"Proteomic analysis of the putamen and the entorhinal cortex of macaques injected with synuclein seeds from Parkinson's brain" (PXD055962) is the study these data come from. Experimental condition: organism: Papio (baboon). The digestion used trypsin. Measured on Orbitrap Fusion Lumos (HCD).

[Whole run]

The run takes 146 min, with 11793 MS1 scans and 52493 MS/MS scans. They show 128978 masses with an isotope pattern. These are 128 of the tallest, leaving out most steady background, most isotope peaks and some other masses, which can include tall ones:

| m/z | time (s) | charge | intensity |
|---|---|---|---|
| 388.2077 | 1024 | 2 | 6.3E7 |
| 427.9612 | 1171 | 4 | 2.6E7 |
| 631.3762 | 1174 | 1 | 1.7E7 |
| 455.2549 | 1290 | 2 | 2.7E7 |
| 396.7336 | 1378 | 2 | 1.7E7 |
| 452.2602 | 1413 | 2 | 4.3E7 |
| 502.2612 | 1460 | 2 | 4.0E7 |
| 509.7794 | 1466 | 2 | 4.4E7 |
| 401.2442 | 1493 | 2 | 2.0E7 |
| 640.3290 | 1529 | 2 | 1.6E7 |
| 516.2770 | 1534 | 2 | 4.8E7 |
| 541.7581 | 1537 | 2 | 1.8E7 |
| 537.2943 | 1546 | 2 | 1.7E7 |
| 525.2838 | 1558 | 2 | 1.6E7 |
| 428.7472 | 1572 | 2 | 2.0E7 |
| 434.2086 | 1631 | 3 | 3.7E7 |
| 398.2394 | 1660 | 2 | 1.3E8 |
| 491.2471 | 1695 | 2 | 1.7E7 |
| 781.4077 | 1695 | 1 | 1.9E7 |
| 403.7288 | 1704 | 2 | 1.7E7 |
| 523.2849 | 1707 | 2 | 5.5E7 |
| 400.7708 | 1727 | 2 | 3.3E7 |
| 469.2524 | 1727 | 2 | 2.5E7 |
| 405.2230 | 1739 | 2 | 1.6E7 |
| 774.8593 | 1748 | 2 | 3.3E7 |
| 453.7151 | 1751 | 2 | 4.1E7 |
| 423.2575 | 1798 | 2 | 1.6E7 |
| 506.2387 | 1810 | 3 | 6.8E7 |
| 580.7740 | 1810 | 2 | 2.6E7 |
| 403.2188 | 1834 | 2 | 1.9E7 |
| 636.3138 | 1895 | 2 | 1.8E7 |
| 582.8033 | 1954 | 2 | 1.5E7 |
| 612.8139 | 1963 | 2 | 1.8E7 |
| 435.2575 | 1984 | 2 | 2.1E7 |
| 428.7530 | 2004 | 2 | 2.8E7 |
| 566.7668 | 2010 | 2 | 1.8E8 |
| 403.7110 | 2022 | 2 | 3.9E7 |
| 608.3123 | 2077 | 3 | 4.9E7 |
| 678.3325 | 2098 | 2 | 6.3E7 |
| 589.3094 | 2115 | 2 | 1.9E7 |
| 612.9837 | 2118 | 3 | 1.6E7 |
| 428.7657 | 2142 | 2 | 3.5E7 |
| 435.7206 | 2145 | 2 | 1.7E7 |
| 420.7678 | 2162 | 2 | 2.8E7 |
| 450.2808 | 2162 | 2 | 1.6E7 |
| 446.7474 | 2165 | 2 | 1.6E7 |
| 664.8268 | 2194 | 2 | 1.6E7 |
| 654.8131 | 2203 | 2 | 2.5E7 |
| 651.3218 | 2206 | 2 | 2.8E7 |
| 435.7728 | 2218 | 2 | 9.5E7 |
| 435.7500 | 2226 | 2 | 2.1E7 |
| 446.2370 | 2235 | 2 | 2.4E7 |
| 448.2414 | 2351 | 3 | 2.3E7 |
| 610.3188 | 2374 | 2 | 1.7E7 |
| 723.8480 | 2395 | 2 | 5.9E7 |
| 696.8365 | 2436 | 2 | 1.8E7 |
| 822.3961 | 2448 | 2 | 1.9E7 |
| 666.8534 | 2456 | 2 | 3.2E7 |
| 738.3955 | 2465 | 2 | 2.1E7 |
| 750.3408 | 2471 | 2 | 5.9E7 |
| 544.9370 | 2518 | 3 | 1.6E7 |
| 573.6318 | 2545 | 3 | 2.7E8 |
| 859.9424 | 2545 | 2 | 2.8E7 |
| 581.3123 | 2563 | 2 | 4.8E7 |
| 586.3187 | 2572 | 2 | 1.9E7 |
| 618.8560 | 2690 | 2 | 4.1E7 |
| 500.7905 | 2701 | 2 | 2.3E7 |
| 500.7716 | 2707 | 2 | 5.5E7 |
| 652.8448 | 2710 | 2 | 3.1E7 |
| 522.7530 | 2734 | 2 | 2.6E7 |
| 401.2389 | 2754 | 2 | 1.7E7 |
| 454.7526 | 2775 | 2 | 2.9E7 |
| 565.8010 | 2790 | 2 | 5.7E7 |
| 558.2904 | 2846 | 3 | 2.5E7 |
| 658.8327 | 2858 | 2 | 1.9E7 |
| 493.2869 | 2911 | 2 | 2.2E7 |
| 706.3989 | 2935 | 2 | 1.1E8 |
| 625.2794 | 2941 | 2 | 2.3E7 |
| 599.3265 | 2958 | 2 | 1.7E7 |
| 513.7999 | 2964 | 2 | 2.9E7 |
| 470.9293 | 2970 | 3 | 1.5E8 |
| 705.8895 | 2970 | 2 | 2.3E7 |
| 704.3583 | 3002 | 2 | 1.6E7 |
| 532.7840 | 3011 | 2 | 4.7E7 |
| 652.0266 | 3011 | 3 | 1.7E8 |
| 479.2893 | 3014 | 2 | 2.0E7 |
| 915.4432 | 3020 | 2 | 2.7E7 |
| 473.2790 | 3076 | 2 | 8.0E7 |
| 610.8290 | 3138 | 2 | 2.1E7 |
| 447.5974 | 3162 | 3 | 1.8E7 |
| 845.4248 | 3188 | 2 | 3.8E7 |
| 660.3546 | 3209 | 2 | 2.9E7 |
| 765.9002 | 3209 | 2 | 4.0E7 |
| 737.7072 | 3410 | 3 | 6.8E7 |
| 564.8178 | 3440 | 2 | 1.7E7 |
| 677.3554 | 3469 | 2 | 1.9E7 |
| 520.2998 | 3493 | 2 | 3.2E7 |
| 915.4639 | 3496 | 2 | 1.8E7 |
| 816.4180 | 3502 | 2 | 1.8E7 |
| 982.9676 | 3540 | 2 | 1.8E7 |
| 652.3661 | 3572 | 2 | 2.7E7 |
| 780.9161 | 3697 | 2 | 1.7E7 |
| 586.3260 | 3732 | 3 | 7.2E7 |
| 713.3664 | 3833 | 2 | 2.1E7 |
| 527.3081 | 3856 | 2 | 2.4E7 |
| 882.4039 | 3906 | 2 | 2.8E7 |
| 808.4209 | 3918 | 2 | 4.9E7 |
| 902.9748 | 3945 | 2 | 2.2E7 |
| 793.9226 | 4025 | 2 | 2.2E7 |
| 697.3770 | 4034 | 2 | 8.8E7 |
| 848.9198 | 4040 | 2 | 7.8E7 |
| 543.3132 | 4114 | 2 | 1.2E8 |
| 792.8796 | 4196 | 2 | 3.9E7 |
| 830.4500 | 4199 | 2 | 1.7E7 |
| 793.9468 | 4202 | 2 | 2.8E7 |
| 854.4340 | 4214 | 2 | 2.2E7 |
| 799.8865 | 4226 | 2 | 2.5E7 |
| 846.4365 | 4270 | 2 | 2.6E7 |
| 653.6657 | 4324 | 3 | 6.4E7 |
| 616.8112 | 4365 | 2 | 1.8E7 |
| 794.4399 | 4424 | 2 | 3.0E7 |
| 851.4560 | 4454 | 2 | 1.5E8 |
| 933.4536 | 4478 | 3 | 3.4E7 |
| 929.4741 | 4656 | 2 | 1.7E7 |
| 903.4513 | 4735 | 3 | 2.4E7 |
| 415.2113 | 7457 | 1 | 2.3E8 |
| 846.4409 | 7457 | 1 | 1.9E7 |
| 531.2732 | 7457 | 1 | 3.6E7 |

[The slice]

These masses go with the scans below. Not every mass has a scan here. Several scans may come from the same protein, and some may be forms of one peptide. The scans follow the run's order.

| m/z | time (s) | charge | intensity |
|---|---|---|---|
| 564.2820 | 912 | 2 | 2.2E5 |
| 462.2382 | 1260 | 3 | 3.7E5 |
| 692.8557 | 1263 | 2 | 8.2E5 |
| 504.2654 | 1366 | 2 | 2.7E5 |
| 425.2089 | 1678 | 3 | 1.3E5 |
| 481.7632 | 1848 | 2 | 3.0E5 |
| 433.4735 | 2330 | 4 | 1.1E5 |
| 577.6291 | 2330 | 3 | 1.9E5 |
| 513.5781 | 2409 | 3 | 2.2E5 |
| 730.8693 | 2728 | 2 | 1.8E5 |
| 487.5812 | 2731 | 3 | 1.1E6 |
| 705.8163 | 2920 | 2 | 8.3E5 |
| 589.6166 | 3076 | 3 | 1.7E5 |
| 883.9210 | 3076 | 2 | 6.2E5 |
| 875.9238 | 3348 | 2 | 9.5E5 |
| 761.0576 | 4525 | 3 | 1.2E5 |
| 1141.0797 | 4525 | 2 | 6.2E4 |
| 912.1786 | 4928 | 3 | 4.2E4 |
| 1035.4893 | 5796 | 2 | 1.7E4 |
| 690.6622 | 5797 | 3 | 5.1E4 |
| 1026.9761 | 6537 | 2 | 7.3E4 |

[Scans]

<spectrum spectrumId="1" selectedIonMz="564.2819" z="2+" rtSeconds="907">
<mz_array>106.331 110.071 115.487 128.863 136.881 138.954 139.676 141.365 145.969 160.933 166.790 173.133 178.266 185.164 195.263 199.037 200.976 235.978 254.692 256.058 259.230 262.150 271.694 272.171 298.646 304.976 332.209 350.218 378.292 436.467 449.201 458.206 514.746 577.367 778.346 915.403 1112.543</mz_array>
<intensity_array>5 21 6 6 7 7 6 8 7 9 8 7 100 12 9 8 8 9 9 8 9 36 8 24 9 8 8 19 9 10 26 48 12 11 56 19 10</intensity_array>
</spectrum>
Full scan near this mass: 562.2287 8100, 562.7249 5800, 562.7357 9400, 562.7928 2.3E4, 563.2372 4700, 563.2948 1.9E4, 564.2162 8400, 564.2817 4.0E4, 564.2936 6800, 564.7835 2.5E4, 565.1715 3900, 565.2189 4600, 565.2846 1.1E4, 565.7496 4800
Peptide: VLHTYHDSR
P(correct): 99%
Source protein: Septin 6 (SEPTIN6, A0A2I3MKC6, Papio anubis)
Peak labels: 110.07 is H immonium | 185.16 is a2 | 262.15 is y2 | 332.21 is b3-18 | 350.22 is b3 | 449.20 is y7-18(2+) | 458.21 is y7(2+) | 514.75 is y8(2+) | 778.35 is y6 | 915.40 is y7

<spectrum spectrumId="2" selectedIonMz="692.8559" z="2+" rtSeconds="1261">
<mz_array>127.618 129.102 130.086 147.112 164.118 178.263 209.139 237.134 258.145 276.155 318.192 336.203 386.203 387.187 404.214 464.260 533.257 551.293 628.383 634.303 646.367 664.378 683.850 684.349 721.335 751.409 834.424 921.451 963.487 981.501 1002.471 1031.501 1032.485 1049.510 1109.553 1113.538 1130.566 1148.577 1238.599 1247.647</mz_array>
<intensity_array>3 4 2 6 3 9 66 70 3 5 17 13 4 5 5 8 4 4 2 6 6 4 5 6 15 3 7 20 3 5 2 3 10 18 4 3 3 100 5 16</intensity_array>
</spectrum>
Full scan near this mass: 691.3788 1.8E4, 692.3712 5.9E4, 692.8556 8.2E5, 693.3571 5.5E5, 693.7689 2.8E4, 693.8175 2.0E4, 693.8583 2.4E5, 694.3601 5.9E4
Peptide: HVVQSISTEQEK
P(correct): 99%
Source protein: ATP synthase subunit b (ATP5PB, A0A096N2L0, Papio anubis)
Peak labels: 129.10 is y1-18 | 130.09 is y1-17 | 147.11 is y1 | 209.14 is a2 | 237.13 is b2 | 258.15 is y2-18 | 276.16 is y2 | 318.19 is b3-18 | 336.20 is b3 | 386.20 is y3-18 | 387.19 is y3-17 | 404.21 is y3 | 464.26 is b4 | 533.26 is y4 | 551.29 is b5 | 634.30 is y5 | 646.37 is b6-18 | 664.38 is b6 | 683.85 is precursor-18(2+) | 684.35 is precursor-17(2+) | 721.34 is y6 | 751.41 is b7 | 834.42 is y7 | 921.45 is y8 | 963.49 is b9-18 | 981.50 is b9 | 1031.50 is y9-18 | 1032.49 is y9-17 | 1049.51 is y9 | 1109.55 is b10 | 1130.57 is y10-18 | 1148.58 is y10 | 1238.60 is b11 | 1247.65 is y11

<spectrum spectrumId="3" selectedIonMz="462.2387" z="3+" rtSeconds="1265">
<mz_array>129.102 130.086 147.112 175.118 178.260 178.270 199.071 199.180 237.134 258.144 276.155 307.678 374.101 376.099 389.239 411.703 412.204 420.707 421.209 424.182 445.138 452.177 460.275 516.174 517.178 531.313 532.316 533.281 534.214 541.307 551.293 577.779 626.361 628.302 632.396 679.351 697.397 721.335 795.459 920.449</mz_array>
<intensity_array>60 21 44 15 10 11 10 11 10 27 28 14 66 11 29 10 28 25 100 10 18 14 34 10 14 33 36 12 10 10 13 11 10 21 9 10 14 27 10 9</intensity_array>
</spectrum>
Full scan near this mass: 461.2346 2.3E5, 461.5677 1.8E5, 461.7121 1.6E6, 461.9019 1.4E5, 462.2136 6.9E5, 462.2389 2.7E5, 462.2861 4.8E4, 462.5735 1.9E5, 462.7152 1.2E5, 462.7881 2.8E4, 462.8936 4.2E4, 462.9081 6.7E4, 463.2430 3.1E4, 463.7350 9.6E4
Same neutral mass as scan 2, in a different charge state and at about the same time. Recurring here: that scan's b2, b5, y1, y2 and y6.
Peptide: HVVQSISTEQEK
P(correct): 90%
Source protein: ATP synthase subunit b (ATP5PB, A0A096N2L0, Papio anubis)
Peak labels: 129.10 is y1-18 | 130.09 is y1-17 | 147.11 is y1 | 237.13 is b2 | 258.14 is y2-18 | 276.16 is y2 | 533.28 is b5-18 | 551.29 is b5 | 721.34 is y6

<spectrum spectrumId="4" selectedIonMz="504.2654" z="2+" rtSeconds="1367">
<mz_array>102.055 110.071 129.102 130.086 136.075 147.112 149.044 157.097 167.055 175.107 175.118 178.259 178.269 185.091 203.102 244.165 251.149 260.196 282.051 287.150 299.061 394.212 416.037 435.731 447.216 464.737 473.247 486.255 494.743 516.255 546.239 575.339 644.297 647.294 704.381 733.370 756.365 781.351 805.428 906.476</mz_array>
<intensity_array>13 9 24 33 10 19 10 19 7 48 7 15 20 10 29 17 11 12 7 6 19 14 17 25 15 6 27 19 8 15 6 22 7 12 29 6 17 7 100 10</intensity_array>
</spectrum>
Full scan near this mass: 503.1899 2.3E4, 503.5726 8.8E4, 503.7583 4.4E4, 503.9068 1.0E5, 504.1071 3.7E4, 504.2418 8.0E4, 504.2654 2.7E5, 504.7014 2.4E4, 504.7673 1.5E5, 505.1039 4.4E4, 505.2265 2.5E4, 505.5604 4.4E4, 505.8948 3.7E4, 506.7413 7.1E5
Peptide: TTTESEVIK
P(correct): 99%
Source protein: C-1-tetrahydrofolate synthase, cytoplasmic (A0A8I5NUH9, Papio anubis)
Peak labels: 102.06 is E immonium | 129.10 is y1-18 | 130.09 is y1-17 | 147.11 is y1 | 175.11 is a2 | 185.09 is b2-18 | 203.10 is b2 | 260.20 is y2 | 394.21 is y7-18(2+) | 575.34 is y5 | 704.38 is y6 | 805.43 is y7 | 906.48 is y8

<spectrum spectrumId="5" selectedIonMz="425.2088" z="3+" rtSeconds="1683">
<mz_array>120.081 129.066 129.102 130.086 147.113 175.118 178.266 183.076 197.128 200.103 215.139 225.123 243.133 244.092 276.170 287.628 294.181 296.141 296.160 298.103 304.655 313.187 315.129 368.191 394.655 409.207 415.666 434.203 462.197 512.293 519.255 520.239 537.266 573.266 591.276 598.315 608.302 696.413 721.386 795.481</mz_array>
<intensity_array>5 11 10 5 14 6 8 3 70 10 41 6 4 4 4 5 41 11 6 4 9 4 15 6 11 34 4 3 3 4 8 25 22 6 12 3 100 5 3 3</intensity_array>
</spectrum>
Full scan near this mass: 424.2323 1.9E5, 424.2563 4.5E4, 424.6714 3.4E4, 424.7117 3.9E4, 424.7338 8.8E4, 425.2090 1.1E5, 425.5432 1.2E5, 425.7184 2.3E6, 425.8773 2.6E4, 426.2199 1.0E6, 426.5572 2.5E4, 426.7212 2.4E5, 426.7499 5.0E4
Peptide: GC(cam)C(cam)TVALHSIR
P(correct): 90%
Source protein: RAD21 cohesin complex component like 1 (RAD21L1, A0A096NV48, Papio anubis)
Peak labels: 175.12 is y1 | 512.29 is y4 | 696.41 is y6 | 795.48 is y7
Another precursor seems to contribute: EIAQDFK, 2+, precursor 425.72. Ions: 147.11 is y1 | 243.13 is b2 | 294.18 is y2 | 409.21 is y3 | 537.27 is y4 | 608.30 is y5 | 721.39 is y6

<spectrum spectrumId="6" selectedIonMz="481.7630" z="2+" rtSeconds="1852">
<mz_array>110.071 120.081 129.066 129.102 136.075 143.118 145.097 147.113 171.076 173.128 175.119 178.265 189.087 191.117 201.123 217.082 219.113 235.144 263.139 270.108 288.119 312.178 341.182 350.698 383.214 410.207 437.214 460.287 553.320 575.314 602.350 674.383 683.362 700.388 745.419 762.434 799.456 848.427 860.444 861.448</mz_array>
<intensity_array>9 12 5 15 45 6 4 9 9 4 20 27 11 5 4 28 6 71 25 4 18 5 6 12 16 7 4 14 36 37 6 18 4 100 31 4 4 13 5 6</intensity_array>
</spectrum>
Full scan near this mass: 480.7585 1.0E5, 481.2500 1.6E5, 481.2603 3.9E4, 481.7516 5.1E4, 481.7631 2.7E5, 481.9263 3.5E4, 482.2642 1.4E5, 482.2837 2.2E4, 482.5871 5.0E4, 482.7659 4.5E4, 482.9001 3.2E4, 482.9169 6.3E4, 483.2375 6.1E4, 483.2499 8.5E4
Peptide: YVFAVAHR
P(correct): 99%
Source protein: NADH dehydrogenase [ubiquinone] 1 alpha subcomplex subunit 9, mitochondrial (NDUFA9, A0A096MT44, Papio anubis)
Peak labels: 110.07 is H immonium | 120.08 is F immonium | 136.08 is Y immonium | 175.12 is y1 | 191.12 is int(FA-28) | 219.11 is int(FA) | 235.14 is a2 | 263.14 is b2 | 312.18 is y2 | 350.70 is y6(2+) | 383.21 is y3 | 410.21 is b3 | 553.32 is y5 | 683.36 is y6-17 | 700.39 is y6 | 799.46 is y7

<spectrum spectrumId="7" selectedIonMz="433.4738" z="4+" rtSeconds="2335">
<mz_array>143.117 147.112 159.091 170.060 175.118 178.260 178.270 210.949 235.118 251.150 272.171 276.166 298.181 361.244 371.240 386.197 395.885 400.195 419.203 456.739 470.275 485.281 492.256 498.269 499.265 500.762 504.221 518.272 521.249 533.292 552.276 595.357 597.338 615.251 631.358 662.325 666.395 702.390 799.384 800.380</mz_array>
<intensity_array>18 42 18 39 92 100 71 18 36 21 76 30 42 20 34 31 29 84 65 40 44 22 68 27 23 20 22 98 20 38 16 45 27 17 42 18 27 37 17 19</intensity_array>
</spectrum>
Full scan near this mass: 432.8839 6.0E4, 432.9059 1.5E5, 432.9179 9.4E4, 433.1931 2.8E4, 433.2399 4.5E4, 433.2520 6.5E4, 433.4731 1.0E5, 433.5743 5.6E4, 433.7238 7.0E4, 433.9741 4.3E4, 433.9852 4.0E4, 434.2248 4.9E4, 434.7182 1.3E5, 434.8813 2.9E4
Peptide: NRLDYHIAVQNMTR
P(correct): 99%
Source protein: ATP synthase subunit b (ATP5PB, A0A096N2L0, Papio anubis)
Peak labels: 175.12 is y1 | 276.17 is y2 | 400.20 is b6(2+) | 456.74 is b7(2+) | 492.26 is b8(2+) | 499.27 is b4 | 504.22 is y4-17 | 521.25 is y4 | 662.33 is b5 | 799.38 is b6

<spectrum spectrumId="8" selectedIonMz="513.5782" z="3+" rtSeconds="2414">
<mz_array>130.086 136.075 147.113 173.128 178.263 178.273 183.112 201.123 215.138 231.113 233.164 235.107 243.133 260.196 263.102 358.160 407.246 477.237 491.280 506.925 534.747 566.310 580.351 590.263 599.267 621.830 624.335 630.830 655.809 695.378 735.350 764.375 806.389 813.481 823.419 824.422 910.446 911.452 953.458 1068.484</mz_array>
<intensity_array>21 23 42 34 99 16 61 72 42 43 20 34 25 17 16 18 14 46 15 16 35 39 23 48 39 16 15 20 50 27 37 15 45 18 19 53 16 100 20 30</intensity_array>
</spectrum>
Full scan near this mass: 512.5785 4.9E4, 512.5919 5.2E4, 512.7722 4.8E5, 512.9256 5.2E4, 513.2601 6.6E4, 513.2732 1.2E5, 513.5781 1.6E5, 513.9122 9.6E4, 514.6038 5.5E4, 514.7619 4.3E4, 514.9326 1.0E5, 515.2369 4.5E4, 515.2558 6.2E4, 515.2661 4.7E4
Peptide: EVLEDFAEDSEKK
P(correct): 99%
Source protein: Dynamin-like GTPase OPA1, mitochondrial (OPA1, A0A096N7T0, Papio anubis)
Peak labels: 130.09 is y1-17 | 147.11 is y1 | 201.12 is a2 | 358.16 is int(LED) | 477.24 is y8(2+) | 491.28 is y4 | 534.75 is y9(2+) | 590.26 is y10-18(2+) | 599.27 is y10(2+) | 655.81 is y11(2+) | 735.35 is y6 | 806.39 is y7 | 953.46 is y8 | 1068.48 is y9

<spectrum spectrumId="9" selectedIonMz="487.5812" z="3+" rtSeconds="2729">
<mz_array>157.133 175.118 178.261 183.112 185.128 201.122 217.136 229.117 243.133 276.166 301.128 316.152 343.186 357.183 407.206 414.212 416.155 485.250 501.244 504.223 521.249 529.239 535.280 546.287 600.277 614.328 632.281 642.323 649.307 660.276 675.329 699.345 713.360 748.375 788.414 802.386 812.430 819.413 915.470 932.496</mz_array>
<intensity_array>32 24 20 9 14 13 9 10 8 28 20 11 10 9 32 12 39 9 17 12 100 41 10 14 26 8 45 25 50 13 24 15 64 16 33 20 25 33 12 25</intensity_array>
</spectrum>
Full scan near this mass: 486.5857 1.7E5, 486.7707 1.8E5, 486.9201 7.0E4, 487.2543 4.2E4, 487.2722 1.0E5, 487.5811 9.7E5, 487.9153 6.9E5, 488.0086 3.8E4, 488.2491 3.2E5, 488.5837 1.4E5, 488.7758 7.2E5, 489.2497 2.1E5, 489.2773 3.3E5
Relative to scan 7, this peptide measures about 270.14 Da lighter. Recurring here: that scan's y1, y2 and y4. Moved by the same mass, divided by the ion's charge: that scan's b4 to 229.12 (b2 here), b6 to 529.24 (b4 here), b8(2+) to 357.18 (b6(2+) here).
Peptide: LDYHIAVQNMTR
P(correct): 99%
Source protein: ATP synthase subunit b (ATP5PB, A0A096N2L0, Papio anubis)
Peak labels: 157.13 is int(IA-28) | 175.12 is y1 | 185.13 is int(IA) | 201.12 is a2 | 229.12 is b2 | 276.17 is y2 | 301.13 is int(YH) | 316.15 is y5-18(2+) | 357.18 is b6(2+) | 407.21 is y3 | 414.21 is int(YHI) | 416.16 is int(DYH) | 485.25 is int(YHIA) | 501.24 is a4 | 504.22 is y4-17 | 521.25 is y4 | 529.24 is b4 | 535.28 is y9(2+) | 614.33 is a5 | 632.28 is y5-17 | 642.32 is b5 | 649.31 is y5 | 713.36 is b6 | 748.38 is y6 | 802.39 is y7-17 | 812.43 is b7 | 819.41 is y7 | 915.47 is y8-17 | 932.50 is y8

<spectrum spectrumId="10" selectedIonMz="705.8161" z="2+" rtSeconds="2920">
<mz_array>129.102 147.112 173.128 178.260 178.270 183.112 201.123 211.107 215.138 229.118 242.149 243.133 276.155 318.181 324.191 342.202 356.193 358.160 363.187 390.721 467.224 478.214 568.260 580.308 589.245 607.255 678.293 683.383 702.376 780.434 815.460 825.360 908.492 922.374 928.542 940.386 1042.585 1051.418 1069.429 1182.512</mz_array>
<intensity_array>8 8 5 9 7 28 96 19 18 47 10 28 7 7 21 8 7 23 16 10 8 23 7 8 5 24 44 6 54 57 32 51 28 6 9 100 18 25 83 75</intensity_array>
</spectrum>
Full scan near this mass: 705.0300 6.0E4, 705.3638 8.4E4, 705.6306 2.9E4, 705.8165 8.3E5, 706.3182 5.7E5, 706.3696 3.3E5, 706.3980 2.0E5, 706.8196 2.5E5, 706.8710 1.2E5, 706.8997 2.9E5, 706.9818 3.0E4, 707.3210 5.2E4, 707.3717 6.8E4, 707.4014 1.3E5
Compared with scan 8, this peptide measures about 128.10 Da lighter. Shared peaks include that scan's y1. Shifted by that mass: that scan's y4 to 363.19 (y3 here), y6 to 607.26 (y5 here), y7 to 678.29 (y6 here), y8 to 825.36 (y7 here), y9 to 940.39 (y8 here).
Peptide: EVLEDFAEDSEK
P(correct): 99%
Source protein: Dynamin-like GTPase OPA1, mitochondrial (OPA1, A0A096N7T0, Papio anubis)
Peak labels: 129.10 is y1-18 | 147.11 is y1 | 201.12 is a2 | 211.11 is b2-18 | 215.14 is int(LE-28) | 229.12 is b2 | 243.13 is int(LE) | 276.16 is y2 | 324.19 is b3-18 | 342.20 is b3 | 358.16 is int(LED) | 363.19 is y3 | 478.21 is y4 | 568.26 is b5-18 | 589.25 is y5-18 | 607.26 is y5 | 678.29 is y6 | 825.36 is y7 | 922.37 is y8-18 | 940.39 is y8 | 1051.42 is y9-18 | 1069.43 is y9 | 1182.51 is y10
Another precursor seems to contribute: GALQNIIPASTGAAK, 2+, precursor 706.40. Ions: 242.15 is b3 | 702.38 is y8 | 815.46 is y9 | 928.54 is y10 | 1042.59 is y11

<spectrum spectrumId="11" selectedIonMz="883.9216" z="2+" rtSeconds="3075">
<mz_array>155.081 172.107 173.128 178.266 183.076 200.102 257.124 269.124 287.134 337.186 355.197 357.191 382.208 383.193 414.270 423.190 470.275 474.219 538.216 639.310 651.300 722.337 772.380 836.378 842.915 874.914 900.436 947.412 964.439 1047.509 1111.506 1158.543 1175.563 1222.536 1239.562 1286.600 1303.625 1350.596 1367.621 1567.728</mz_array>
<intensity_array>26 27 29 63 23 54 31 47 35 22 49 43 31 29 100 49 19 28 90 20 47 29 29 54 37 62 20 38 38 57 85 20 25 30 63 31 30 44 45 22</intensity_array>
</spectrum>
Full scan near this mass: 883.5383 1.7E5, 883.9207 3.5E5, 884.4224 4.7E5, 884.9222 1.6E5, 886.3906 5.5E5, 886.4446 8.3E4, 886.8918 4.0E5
Peptide: QASIQQFQNAIDM(ox)EK
P(correct): 99%
Source protein: ATP synthase subunit b (ATP5PB, A0A096N2L0, Papio anubis)
Peak labels: 172.11 is a2 | 183.08 is b2-17 | 200.10 is b2 | 257.12 is int(QQ) | 269.12 is b3-18 | 287.13 is b3 | 382.21 is b4-18 | 383.19 is b4-17 | 423.19 is y3 | 474.22 is y4-64 | 538.22 is y4 | 639.31 is b6-17 | 651.30 is y5 | 722.34 is y6 | 772.38 is y7-64 | 836.38 is y7 | 874.91 is precursor-18(2+) | 900.44 is y8-64 | 947.41 is y8-17 | 964.44 is y8 | 1047.51 is y9-64 | 1111.51 is y9 | 1175.56 is y10-64 | 1222.54 is y10-17 | 1239.56 is y10 | 1303.63 is y11-64 | 1350.60 is y11-17 | 1367.62 is y11 | 1567.73 is y13

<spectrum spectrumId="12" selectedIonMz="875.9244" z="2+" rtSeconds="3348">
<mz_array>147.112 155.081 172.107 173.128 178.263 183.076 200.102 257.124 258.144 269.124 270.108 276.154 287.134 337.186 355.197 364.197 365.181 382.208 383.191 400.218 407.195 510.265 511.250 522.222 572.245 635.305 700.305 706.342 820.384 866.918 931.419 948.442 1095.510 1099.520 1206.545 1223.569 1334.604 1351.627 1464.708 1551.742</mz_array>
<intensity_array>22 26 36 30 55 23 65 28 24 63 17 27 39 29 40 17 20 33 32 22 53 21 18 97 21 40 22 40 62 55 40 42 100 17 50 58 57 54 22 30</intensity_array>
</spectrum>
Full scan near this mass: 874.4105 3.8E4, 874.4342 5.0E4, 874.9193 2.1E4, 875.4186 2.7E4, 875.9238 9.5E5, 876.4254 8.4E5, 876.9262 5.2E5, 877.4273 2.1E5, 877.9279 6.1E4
Compared with scan 11, this peptide measures about 15.99 Da lighter. Recurring here: scan 11's b2 and b3. Shifted by that mass: scan 11's y3 to 407.20, y4 to 522.22, y5 to 635.31, y6 to 706.34, y7 to 820.38.
Peptide: QASIQQFQNAIDMEK
P(correct): 99%
Source protein: ATP synthase subunit b (ATP5PB, A0A096N2L0, Papio anubis)
Peak labels: 147.11 is y1 | 172.11 is a2 | 183.08 is b2-17 | 200.10 is b2 | 257.12 is int(QQ) | 258.14 is y2-18 | 269.12 is b3-18 | 270.11 is b3-17 | 276.15 is y2 | 287.13 is b3 | 382.21 is b4-18 | 383.19 is b4-17 | 400.22 is b4 | 407.20 is y3 | 510.27 is b5-18 | 511.25 is b5-17 | 522.22 is y4 | 635.31 is y5 | 706.34 is y6 | 820.38 is y7 | 866.92 is precursor-18(2+) | 931.42 is y8-17 | 948.44 is y8 | 1095.51 is y9 | 1099.52 is b10-17 | 1206.55 is y10-17 | 1223.57 is y10 | 1334.60 is y11-17 | 1351.63 is y11 | 1464.71 is y12 | 1551.74 is y13

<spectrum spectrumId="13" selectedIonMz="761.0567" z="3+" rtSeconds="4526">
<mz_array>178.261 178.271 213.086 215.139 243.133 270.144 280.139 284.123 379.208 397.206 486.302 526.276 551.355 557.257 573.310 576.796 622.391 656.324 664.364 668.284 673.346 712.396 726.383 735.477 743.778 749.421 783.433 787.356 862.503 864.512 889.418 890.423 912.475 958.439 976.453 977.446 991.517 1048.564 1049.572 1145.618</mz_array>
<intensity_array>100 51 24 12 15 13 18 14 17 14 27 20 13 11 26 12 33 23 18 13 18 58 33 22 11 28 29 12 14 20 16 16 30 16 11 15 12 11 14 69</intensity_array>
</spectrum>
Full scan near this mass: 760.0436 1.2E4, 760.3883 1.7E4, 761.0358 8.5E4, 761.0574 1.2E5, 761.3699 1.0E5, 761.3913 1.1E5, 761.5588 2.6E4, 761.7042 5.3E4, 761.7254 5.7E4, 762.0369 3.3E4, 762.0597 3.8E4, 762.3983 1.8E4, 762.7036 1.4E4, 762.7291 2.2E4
Peptide: DPSSAVVVTVGDELEAPEPITR
P(correct): 90%
Source protein: RAD21 cohesin complex component like 1 (RAD21L1, A0A096NV48, Papio anubis)
Peak labels: 213.09 is b2 | 486.30 is y4 | 557.26 is b6 | 656.32 is b7 | 712.40 is y6 | 783.43 is y7 | 912.48 is y8 | 991.52 is y19(2+)
Another precursor seems to contribute: AAHVFFTDSC(cam)PDALFNELVK, 3+, precursor 761.04. Ions: 280.14 is b3 | 379.21 is b4 | 526.28 is b5 | 673.35 is b6 | 749.42 is y6 | 862.50 is y7 | 889.42 is b8 | 976.45 is b9 | 1048.56 is y9 | 1145.62 is y10

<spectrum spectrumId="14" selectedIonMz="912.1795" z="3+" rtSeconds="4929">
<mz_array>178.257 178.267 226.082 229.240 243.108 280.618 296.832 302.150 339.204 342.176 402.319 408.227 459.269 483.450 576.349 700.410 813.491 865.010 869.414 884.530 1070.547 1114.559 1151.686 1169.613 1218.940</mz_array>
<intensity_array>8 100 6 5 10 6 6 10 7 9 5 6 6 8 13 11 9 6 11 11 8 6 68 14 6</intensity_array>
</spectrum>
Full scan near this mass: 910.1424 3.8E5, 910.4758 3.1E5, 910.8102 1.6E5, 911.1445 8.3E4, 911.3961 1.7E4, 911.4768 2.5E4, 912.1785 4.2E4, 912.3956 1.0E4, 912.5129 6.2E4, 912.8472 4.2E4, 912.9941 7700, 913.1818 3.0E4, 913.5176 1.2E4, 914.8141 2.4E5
Peptide: NQVTQLKEEVPGFIPGLAILQIGNR
P(correct): 90%
Source protein: C-1-tetrahydrofolate synthase, cytoplasmic (A0A8I5NUH9, Papio anubis)
Peak labels: 226.08 is b2-17 | 243.11 is b2 | 302.15 is int(PGF) | 339.20 is int(PGLA) | 342.18 is b3 | 459.27 is y4 | 576.35 is y11(2+) | 700.41 is y6 | 813.49 is y7 | 884.53 is y8 | 1070.55 is b9 | 1151.69 is y11 | 1169.61 is b10

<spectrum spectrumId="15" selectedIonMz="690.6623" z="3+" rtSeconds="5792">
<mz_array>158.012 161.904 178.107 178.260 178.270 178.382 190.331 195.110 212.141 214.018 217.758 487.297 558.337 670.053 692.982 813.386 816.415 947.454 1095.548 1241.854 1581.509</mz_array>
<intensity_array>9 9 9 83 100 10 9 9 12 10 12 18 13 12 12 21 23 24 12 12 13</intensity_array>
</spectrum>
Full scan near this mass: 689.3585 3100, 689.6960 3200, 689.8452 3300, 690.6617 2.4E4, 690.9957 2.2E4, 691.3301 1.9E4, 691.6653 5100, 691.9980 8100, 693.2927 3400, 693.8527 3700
Peptide: QQWDAAIYFMEEALQAR
P(correct): 90%
Source protein: Dynamin-like GTPase OPA1, mitochondrial (OPA1, A0A096N7T0, Papio anubis)
Peak labels: 487.30 is y4 | 558.34 is y5 | 813.39 is b7 | 816.42 is y7 | 947.45 is y8

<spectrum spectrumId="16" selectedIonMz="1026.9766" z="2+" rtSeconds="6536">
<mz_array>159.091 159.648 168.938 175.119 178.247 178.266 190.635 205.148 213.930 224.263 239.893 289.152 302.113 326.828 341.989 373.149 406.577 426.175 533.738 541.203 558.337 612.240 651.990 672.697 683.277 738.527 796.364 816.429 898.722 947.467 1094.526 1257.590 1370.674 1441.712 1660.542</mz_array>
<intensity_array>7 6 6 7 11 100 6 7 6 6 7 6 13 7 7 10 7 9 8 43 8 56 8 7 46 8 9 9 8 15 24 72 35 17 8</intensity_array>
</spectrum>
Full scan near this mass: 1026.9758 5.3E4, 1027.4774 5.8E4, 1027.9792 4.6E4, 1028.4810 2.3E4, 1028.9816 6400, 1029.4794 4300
Against scan 15, the neutral mass is about 17.03 Da lighter. The peaks in common include that scan's y5, y7 and y8. Shifted by that mass: that scan's b7 to 796.36.
Peptide: (pyro)-QQWDAAIYFMEEALQAR
P(correct): 99%
Source protein: Dynamin-like GTPase OPA1, mitochondrial (OPA1, A0A096N7T0, Papio anubis)
Peak labels: 159.09 is W immonium | 175.12 is y1 | 302.11 is int(WD) | 373.15 is int(WDA) | 426.18 is b3 | 541.20 is b4 | 558.34 is y5 | 612.24 is b5 | 683.28 is b6 | 796.36 is b7 | 816.43 is y7 | 947.47 is y8 | 1094.53 is y9 | 1257.59 is y10 | 1370.67 is y11 | 1441.71 is y12

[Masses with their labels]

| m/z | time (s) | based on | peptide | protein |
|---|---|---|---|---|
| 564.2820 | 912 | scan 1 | VLHTYHDSR | SEPTIN6 |
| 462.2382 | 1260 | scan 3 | HVVQSISTEQEK | ATP5PB |
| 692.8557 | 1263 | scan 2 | HVVQSISTEQEK | ATP5PB |
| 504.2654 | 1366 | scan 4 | TTTESEVIK | C-1-tetrahydrofolate synthase, cytoplasmic (A0A8I5NUH9) |
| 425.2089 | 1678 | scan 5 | GC(cam)C(cam)TVALHSIR | RAD21L1 |
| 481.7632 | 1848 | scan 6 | YVFAVAHR | NDUFA9 |
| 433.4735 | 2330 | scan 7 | NRLDYHIAVQNMTR | ATP5PB |
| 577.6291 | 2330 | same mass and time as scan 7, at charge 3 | NRLDYHIAVQNMTR | ATP5PB |
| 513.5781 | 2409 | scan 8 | EVLEDFAEDSEKK | OPA1 |
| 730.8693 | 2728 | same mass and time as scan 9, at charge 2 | LDYHIAVQNMTR | ATP5PB |
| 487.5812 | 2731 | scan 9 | LDYHIAVQNMTR | ATP5PB |
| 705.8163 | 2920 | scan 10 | EVLEDFAEDSEK | OPA1 |
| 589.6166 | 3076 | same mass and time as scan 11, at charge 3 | QASIQQFQNAIDM(ox)EK | ATP5PB |
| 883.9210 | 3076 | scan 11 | QASIQQFQNAIDM(ox)EK | ATP5PB |
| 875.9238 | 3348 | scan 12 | QASIQQFQNAIDMEK | ATP5PB |
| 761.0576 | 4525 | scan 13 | DPSSAVVVTVGDELEAPEPITR | RAD21L1 |
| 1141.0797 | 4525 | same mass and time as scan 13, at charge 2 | DPSSAVVVTVGDELEAPEPITR | RAD21L1 |
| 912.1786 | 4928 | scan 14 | NQVTQLKEEVPGFIPGLAILQIGNR | C-1-tetrahydrofolate synthase, cytoplasmic (A0A8I5NUH9) |
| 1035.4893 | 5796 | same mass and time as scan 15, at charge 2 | QQWDAAIYFMEEALQAR | OPA1 |
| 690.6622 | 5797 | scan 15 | QQWDAAIYFMEEALQAR | OPA1 |
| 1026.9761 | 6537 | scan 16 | (pyro)-QQWDAAIYFMEEALQAR | OPA1 |

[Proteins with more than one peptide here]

- Scans 2, 3, 7, 9, 11 and 12: 4 peptides of ATP synthase subunit b (ATP5PB, A0A096N2L0, Papio anubis). These scans cover residues 140-154, 195-208 and 222-233 of its 256 residues.
- Scans 4 and 14: 2 peptides of C-1-tetrahydrofolate synthase, cytoplasmic (A0A8I5NUH9, Papio anubis). These scans cover residues 24-48 and 77-85 of its 947 residues.
- Scans 5 and 13: 2 peptides of RAD21 cohesin complex component like 1 (RAD21L1, A0A096NV48, Papio anubis). These scans cover residues 360-381 and 463-473 of its 494 residues.
- Scans 8, 10, 15 and 16: 3 peptides of Dynamin-like GTPase OPA1, mitochondrial (OPA1, A0A096N7T0, Papio anubis). These scans cover residues 776-792 and 949-961 of its 997 residues.